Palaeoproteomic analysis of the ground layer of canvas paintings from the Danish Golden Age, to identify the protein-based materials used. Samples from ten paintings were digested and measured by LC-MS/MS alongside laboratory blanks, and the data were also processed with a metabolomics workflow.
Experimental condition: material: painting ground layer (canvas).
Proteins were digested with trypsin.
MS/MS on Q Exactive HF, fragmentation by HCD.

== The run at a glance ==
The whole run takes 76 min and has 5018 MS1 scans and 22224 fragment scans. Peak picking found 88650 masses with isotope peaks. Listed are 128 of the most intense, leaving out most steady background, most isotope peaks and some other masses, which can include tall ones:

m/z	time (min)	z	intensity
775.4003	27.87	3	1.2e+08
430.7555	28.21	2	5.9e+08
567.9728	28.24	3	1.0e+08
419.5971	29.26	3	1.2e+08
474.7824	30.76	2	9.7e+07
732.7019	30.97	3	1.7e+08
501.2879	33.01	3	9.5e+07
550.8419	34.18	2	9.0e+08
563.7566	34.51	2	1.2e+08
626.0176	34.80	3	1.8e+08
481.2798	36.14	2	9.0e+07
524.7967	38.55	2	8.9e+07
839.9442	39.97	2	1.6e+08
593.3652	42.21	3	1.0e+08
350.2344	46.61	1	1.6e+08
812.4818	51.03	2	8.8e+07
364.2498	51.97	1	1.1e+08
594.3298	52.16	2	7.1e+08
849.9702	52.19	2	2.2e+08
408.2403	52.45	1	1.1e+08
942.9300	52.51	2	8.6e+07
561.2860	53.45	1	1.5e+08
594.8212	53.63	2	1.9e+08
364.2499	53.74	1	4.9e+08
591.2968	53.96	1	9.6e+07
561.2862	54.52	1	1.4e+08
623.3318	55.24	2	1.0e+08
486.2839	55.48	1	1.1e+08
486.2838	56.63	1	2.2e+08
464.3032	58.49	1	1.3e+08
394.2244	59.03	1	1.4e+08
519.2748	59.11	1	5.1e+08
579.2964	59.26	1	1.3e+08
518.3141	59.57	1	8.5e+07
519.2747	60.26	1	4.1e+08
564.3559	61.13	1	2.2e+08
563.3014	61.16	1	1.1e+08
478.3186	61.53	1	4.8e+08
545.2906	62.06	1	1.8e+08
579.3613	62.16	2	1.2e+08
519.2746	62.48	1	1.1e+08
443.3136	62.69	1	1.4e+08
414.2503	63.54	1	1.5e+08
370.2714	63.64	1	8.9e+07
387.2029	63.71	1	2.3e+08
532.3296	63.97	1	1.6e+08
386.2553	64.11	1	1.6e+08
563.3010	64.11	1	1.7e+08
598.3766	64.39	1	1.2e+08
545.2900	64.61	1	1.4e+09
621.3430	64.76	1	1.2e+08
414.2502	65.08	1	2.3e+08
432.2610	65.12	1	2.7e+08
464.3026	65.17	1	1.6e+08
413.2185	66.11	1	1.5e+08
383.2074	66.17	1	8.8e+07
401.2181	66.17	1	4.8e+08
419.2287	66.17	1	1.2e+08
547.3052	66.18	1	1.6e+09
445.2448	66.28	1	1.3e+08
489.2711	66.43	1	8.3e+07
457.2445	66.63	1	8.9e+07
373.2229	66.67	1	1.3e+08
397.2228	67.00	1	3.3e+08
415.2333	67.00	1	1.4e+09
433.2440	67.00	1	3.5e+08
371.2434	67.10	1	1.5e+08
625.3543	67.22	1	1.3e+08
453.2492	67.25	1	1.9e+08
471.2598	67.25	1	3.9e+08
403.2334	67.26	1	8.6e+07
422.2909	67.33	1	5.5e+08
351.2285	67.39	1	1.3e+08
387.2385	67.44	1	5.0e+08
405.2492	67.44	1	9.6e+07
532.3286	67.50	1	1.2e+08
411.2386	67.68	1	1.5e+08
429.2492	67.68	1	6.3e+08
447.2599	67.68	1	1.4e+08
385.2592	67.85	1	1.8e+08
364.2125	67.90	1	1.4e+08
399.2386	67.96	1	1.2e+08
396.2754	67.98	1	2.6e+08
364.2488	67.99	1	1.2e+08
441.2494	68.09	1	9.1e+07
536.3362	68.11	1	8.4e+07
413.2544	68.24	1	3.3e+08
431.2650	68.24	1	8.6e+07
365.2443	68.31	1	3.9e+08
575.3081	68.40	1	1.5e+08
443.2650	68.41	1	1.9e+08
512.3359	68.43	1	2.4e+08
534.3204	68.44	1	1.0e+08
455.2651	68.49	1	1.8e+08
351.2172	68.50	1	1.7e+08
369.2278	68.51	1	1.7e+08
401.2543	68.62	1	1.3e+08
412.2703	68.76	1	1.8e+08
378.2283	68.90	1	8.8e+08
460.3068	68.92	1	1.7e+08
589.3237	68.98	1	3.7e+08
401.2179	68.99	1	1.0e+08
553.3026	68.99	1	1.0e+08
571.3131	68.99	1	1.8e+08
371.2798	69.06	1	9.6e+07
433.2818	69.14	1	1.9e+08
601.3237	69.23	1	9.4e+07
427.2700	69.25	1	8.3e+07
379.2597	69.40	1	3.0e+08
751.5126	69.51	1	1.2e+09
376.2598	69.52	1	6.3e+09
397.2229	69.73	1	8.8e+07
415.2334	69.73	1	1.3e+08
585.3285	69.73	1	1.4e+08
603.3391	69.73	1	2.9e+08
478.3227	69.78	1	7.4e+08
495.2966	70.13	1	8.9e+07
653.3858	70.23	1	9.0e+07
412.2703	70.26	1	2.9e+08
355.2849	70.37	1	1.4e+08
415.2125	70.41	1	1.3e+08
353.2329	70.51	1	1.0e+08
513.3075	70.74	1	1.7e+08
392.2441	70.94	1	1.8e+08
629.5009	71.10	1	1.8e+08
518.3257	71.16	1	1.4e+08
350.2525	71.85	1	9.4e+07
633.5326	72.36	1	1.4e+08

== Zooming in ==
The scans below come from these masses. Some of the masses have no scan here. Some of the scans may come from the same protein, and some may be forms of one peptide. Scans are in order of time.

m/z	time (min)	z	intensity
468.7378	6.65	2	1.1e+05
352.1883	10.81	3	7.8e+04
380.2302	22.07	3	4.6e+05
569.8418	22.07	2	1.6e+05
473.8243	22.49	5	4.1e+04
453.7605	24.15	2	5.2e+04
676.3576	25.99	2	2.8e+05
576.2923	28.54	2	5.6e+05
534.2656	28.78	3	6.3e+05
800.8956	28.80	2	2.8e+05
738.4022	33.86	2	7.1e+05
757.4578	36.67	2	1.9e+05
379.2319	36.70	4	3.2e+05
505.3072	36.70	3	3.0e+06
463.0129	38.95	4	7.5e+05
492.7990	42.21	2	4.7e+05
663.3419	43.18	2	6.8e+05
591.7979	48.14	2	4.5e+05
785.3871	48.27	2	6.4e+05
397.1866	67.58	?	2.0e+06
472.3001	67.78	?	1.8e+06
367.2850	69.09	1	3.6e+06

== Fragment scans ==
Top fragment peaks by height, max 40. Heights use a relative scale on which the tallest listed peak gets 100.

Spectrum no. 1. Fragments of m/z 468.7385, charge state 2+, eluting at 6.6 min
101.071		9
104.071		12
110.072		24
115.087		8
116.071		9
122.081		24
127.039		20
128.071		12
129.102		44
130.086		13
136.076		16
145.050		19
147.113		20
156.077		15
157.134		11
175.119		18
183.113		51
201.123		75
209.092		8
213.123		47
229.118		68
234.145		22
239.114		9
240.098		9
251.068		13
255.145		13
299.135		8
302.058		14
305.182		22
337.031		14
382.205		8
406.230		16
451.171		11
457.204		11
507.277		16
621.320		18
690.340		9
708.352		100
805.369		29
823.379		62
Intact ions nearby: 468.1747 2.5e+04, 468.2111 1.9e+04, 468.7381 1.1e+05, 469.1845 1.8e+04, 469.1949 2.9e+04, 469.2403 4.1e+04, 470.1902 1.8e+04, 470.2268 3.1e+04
Peak labels:
129.102,y1-18
130.086,y1-17
147.113,y1
201.123,a2
229.118,b2
234.145,y2
305.182,y3
406.230,y4
507.277,y5
621.320,y6
690.340,y7-18
708.352,y7
805.369,y8-18
823.379,y8
Matches:
  LDSNTTASK (99%)

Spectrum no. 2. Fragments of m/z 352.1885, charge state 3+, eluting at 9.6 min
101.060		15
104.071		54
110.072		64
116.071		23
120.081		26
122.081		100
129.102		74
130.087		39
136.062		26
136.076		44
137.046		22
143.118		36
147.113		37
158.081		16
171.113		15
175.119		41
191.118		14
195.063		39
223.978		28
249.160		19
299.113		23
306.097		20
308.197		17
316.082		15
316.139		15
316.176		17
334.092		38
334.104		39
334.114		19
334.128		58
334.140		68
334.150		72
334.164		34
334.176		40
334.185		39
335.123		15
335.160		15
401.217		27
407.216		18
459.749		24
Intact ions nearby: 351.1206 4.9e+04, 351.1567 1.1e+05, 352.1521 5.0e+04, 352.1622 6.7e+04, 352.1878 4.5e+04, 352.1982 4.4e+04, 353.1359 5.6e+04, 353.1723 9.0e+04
Peak labels: -
Matches: no confident match

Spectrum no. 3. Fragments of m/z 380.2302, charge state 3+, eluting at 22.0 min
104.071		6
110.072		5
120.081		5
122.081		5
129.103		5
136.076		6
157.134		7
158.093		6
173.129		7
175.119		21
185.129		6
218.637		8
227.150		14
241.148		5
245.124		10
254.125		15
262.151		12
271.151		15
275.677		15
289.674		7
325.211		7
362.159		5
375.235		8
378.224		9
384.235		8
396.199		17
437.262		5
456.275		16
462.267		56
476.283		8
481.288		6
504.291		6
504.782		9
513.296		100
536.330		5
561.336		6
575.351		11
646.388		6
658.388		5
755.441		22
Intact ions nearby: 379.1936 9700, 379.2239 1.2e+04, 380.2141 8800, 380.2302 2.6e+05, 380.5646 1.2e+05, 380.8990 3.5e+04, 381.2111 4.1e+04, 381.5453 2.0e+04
Peak labels:
158.093,y1-17
175.119,y1
241.148,b4^2+
245.124,y2-17
262.151,y2
271.151,NR internal
289.674,b5^2+
375.235,y3
378.224,y7^2+
384.235,b3
456.275,y8^2+
462.267,y4
481.288,b4
504.291,y9-18^2+
504.782,y9-17^2+
513.296,y9^2+
561.336,y5
658.388,y6
755.441,y7
Matches:
  INRPPVSISR (99%)

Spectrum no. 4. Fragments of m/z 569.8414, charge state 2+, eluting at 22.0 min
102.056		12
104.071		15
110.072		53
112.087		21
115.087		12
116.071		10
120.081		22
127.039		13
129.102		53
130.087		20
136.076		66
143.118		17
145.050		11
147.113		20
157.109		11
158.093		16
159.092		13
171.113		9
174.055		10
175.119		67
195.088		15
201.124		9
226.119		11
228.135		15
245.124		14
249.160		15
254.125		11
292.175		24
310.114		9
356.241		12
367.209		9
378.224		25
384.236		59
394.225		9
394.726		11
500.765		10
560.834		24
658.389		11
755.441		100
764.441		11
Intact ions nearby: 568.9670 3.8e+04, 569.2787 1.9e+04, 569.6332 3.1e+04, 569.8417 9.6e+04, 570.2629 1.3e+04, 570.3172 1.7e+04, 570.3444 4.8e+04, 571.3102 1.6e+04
Same neutral mass as scan 3, in a different charge state and at about the same time. The peaks in common include that scan's b3, y1, y6, y7 and y7^2+.
Peak labels:
112.087,imm R-17
157.109,y1-18
158.093,y1-17
175.119,y1
201.124,SI internal
228.135,b2
245.124,y2-17
356.241,a3
367.209,b3-17
378.224,y7^2+
384.236,b3
560.834,parent-18^2+
658.389,y6
755.441,y7
764.441,b7
Matches:
  INRPPVSISR (99%)

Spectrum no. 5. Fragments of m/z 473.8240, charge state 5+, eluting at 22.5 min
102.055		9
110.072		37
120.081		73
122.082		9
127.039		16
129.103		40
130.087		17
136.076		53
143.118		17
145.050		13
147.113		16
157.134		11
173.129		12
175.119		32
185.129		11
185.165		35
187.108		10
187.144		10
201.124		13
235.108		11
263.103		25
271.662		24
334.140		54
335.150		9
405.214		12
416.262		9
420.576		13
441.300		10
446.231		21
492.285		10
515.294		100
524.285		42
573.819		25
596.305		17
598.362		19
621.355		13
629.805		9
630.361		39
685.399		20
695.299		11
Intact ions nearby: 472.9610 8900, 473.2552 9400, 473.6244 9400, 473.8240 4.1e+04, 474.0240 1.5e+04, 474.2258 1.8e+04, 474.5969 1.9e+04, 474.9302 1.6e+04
Peak labels:
102.055,imm E
110.072,imm H
120.081,imm F
136.076,imm Y
175.119,y1
201.124,a2
271.662,y4^2+
446.231,y7^2+
629.805,y10^2+
695.299,b6
Matches:
  LDHDVDYFTTEHPHDNRPR at M+1 (80%)

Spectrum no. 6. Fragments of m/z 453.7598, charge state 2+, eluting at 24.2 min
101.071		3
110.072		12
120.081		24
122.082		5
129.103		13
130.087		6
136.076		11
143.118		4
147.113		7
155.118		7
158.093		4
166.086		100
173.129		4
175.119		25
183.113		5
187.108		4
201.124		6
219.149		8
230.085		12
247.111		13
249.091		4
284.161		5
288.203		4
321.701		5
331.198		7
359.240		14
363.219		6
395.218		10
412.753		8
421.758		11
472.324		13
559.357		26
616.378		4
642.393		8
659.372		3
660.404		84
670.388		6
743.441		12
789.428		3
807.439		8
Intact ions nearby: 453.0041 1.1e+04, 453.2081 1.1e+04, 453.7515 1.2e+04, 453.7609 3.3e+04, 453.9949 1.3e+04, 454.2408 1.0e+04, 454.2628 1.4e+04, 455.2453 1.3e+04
Peak labels:
158.093,y1-17
175.119,y1
183.113,b2-64
247.111,b2
284.161,b3-64
288.203,y2
321.701,y6-18^2+
359.240,y3
395.218,y7-18^2+
421.758,parent-64^2+
559.357,y5
642.393,y6-18
660.404,y6
743.441,y7-64
789.428,y7-18
807.439,y7
Matches:
  VM[Oxidation]TLSALR (90%)
  VM[Oxidation]TSLALR (5%)

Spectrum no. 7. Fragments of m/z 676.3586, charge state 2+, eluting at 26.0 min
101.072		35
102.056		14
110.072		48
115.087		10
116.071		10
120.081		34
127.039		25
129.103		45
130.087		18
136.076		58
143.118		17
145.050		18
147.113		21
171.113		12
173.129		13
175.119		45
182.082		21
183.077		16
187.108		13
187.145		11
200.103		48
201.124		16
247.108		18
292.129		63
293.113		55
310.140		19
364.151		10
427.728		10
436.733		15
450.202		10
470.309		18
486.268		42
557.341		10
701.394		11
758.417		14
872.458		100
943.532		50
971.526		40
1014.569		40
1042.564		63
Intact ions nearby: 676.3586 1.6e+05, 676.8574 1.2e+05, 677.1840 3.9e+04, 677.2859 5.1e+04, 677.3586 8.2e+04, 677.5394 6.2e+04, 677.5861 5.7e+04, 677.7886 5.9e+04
Peak labels:
101.072,imm Q
136.076,imm Y
143.118,VA-28 internal
171.113,VA internal
173.129,VT-28 internal
182.082,y1
200.103,AQ internal
201.124,VT internal
292.129,y2-18
293.113,y2-17
310.140,y2
364.151,y3-17
427.728,b9-18^2+
436.733,b9^2+
470.309,b4
486.268,b10^2+
557.341,b5
701.394,b7
758.417,b8
872.458,b9
943.532,a10
971.526,b10
1014.569,a11
1042.564,b11
Matches:
  RVTISGSGNVAQY (99%)

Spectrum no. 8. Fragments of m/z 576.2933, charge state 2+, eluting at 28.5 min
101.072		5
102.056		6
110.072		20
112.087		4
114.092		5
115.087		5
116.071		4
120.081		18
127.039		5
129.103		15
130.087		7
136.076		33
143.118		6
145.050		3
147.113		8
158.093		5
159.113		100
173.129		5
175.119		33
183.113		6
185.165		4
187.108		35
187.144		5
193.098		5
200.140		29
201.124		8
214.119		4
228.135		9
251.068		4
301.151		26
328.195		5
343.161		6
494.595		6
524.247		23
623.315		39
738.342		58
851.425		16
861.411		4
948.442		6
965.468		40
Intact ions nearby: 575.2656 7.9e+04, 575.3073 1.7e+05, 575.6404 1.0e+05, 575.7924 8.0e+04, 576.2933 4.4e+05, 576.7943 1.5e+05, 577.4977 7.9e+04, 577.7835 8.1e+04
Peak labels: -
Matches: unknown

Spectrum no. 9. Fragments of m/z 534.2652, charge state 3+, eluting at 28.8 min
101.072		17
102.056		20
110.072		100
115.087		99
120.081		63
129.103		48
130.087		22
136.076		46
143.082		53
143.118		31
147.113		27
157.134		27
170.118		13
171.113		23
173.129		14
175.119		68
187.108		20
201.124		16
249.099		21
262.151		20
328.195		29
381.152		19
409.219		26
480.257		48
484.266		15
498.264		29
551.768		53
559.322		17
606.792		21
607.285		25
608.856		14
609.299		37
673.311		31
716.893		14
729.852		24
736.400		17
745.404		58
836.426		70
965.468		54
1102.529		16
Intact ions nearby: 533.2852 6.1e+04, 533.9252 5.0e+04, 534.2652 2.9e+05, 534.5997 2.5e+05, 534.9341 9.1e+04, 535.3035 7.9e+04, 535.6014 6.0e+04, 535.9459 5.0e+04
Peak labels:
101.072,imm Q
102.056,imm E
110.072,imm H
115.087,a2
120.081,imm F
143.082,b2
143.118,GL-28 internal
171.113,GL internal
175.119,y1
262.151,y2
381.152,DQH internal
409.219,y3
480.257,y4
551.768,y10^2+
606.792,y11-18^2+
607.285,y11-17^2+
609.299,y5
673.311,y12^2+
729.852,y13^2+
836.426,y8
965.468,y9
1102.529,y10
Matches:
  AAIDQHEGGLEAFSR (99%)

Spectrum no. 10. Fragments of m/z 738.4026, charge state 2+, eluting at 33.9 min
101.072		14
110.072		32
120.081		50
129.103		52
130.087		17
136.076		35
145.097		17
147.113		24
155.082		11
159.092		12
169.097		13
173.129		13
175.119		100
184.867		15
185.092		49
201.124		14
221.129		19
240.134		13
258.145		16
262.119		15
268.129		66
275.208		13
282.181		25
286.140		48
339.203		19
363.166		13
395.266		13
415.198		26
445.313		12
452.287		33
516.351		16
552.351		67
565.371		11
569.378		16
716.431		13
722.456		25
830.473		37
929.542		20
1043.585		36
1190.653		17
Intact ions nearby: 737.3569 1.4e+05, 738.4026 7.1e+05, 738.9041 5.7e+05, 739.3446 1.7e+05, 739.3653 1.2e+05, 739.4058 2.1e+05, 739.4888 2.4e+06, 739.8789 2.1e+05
Peak labels:
120.081,imm F
129.103,y1-18
130.087,y1-17
147.113,y1
185.092,b2
258.145,a3
262.119,FN internal
268.129,b3-18
275.208,y2
286.140,b3
363.166,TFN internal
415.198,b4-18
445.313,y4
516.351,y5
716.431,y7
830.473,y8
929.542,y9
1043.585,y10
1190.653,y11
Matches:
  [Acetyl]-AATFNVNAEAGLKK (99%)

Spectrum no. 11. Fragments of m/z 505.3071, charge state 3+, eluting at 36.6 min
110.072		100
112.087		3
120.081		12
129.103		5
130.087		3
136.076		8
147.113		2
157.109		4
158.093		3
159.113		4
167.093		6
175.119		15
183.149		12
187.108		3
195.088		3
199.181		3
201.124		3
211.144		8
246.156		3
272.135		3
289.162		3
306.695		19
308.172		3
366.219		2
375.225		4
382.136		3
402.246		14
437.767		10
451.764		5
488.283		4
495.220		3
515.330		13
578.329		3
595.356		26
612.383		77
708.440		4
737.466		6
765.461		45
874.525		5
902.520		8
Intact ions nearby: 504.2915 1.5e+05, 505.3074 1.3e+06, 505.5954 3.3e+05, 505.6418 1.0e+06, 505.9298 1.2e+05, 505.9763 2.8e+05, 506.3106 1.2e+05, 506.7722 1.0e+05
Peak labels:
110.072,imm H
112.087,imm R-17
157.109,y1-18
158.093,y1-17
167.093,GH-28 internal
175.119,y1
183.149,PL-28 internal
195.088,GH internal
211.144,PL internal
272.135,y2-17
289.162,y2
306.695,y5^2+
308.172,LGH internal
375.225,y6^2+
402.246,y3
451.764,b8^2+
515.330,y4
578.329,b5-17
595.356,b5
612.383,y5
708.440,b6
737.466,a7
765.461,b7
874.525,a8
902.520,b8
Matches:
  RPLLDLGHPLLNR (99%)

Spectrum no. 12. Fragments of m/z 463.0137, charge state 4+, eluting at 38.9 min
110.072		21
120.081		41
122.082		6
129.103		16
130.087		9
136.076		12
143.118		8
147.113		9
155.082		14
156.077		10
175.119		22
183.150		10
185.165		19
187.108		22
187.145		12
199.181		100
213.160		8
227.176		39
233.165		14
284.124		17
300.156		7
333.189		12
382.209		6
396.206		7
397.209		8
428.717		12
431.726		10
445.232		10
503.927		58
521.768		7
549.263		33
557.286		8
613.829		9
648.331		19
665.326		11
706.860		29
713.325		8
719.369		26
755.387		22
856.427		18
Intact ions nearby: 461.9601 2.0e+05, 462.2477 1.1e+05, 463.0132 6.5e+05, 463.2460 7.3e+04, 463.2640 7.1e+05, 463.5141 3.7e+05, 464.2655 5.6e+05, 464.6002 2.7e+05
Peak labels:
110.072,imm H
155.082,PG internal
175.119,y1
187.108,VS internal
199.181,a2
227.176,b2
284.124,PGE internal
300.156,GEL internal
333.189,y3
397.209,LPGE internal
428.717,y8^2+
503.927,y14^3+
521.768,y9^2+
549.263,y5
557.286,y10^2+
613.829,y11^2+
648.331,y6
706.860,y13^2+
719.369,y7
755.387,y14^2+
856.427,y8
Matches:
  LILPGELAK[Carboxymethyl]HAVSEGTR (75%)

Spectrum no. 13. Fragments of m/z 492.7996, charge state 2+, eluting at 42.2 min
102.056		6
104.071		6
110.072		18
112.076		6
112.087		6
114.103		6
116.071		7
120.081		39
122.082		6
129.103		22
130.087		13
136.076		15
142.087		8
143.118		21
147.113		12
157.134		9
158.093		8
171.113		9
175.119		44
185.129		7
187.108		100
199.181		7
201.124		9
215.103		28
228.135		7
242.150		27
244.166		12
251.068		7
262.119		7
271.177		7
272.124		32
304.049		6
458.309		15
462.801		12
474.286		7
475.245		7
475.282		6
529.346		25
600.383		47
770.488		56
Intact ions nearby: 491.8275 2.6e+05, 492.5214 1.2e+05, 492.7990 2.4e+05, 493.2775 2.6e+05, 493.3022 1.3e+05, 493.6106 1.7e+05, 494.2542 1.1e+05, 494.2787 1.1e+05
Peak labels:
112.087,imm R-17
143.118,GL-28 internal
157.134,LA-28 internal
158.093,y1-17
171.113,GL internal
175.119,y1
185.129,LA internal
187.108,a2
215.103,b2
242.150,GLA internal
271.177,y2-17
272.124,b3
458.309,y4
529.346,y5
600.383,y6
770.488,y8
Matches:
  DVGLAAGLLR (65%)
  DVGLAAGILR (35%)

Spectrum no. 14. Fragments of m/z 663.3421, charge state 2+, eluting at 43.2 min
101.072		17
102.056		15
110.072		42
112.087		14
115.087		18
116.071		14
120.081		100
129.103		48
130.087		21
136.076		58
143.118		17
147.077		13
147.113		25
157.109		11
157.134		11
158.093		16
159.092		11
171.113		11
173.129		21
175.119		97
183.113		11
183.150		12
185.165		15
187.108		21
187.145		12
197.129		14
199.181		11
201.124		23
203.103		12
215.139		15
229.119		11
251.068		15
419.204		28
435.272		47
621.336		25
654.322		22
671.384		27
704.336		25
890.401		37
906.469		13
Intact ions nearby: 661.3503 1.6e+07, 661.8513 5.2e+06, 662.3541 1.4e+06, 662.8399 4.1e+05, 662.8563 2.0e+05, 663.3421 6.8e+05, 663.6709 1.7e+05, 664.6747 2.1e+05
Peak labels:
112.087,imm R-17
120.081,imm F
143.118,LG-28 internal
157.109,y1-18
158.093,y1-17
171.113,LG internal
175.119,y1
201.124,DL-28 internal
229.119,DL internal
419.204,b3
435.272,y3
621.336,y5
654.322,parent-17^2+
704.336,b6
890.401,b8
906.469,y8
Matches:
  RFDLGDADFLR at M+1 (70%)

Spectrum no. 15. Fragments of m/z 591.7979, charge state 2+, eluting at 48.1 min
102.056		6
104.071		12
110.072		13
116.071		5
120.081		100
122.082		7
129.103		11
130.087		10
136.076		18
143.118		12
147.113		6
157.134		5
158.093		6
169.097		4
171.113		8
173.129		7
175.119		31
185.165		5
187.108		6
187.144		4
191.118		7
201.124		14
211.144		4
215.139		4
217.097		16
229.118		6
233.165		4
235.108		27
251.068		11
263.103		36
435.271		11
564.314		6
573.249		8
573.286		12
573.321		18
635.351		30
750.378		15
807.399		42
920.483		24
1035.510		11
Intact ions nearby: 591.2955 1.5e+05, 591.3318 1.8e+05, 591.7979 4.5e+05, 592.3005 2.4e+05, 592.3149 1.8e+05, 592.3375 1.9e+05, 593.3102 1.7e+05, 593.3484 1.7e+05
Peak labels:
102.056,imm E
120.081,imm F
143.118,LG-28 internal
158.093,y1-17
171.113,LG internal
175.119,y1
201.124,DL-28 internal
229.118,DL internal
235.108,a2
263.103,b2
435.271,y3
564.314,y4
635.351,y5
750.378,y6
807.399,y7
920.483,y8
1035.510,y9
Matches:
  FDLGDAEFLR (99%)

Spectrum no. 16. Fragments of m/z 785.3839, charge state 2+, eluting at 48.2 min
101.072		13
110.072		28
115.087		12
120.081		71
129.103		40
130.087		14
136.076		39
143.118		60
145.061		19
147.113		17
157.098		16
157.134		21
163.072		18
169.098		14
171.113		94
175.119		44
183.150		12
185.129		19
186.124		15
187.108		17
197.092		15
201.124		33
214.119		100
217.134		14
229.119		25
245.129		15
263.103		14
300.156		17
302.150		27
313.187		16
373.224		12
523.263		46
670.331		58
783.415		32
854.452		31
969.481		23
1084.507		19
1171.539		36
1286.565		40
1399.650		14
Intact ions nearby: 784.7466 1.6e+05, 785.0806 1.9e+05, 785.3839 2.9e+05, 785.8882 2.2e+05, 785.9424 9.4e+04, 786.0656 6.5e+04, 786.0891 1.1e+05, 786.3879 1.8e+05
Peak labels:
120.081,imm F
143.118,a2
157.134,AL-28 internal
171.113,b2
175.119,y1
185.129,AL internal
201.124,LD-28 internal
229.119,LD internal
300.156,ALD internal
523.263,y5
670.331,y6
783.415,y7
854.452,y8
969.481,y9
1084.507,y10
1171.539,y11
1286.565,y12
1399.650,y13
Matches:
  VALDSDDALFGGFSR (99%)

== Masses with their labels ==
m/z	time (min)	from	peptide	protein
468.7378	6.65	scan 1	LDSNTTASK	SSA1
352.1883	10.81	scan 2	unlabelled	-
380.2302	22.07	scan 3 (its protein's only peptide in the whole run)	INRPPVSISR	Predicted protein (F2DPH9) (rests on one peptide)
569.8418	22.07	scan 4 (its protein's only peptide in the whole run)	INRPPVSISR	Predicted protein (F2DPH9) (rests on one peptide)
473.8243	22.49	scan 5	LDHDVDYFTTEHPHDNRPR at M+1 (uncertain)	1,4-alpha-glucan branching enzyme (A0A3B6C715), if the peptide is right
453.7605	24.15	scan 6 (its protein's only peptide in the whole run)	VM[Oxidation]TLSALR	Protein kinase domain-containing protein (A0A9R1DSQ1) (rests on one peptide)
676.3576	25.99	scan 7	RVTISGSGNVAQY	GDH1 (or a close relative)
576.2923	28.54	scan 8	unlabelled	-
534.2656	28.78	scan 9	AAIDQHEGGLEAFSR	1,4-alpha-glucan branching enzyme (A0A3B6C715)
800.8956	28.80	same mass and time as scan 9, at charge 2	AAIDQHEGGLEAFSR	1,4-alpha-glucan branching enzyme (A0A3B6C715)
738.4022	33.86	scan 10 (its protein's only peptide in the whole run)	[Acetyl]-AATFNVNAEAGLKK	Translation elongation factor EF1B beta/delta subunit guanine nucleotide exchange domain-containing protein (A0A9R1EQT1) (rests on one peptide)
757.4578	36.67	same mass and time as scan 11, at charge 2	RPLLDLGHPLLNR	OEP16-2
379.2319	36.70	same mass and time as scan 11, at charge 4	RPLLDLGHPLLNR	OEP16-2
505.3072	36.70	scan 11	RPLLDLGHPLLNR	OEP16-2
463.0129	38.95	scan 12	LILPGELAK[Carboxymethyl]HAVSEGTR (uncertain)	HTB2 (or a close relative), if the peptide is right
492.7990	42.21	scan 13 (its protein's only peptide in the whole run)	DVGLAAGLLR (I or L uncertain)	Peroxidase (A0A9R1FQX7) (rests on one peptide)
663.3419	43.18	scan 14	RFDLGDADFLR at M+1 (uncertain)	1,4-alpha-glucan branching enzyme (A0A3B6C715), if the peptide is right
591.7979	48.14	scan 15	FDLGDAEFLR	a variant or close relative of 1,4-alpha-glucan branching enzyme (A0A3B6C715)
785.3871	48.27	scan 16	VALDSDDALFGGFSR	1,4-alpha-glucan branching enzyme (A0A3B6C715)
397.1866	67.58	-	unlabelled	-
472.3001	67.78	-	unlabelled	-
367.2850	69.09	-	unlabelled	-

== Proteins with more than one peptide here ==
- Scans 9, 15 and 16: 3 peptides of 1,4-alpha-glucan branching enzyme (LOC123045387, A0A3B6C715, Triticum aestivum) or of its close relatives. Scans 5 and 14 may belong here too.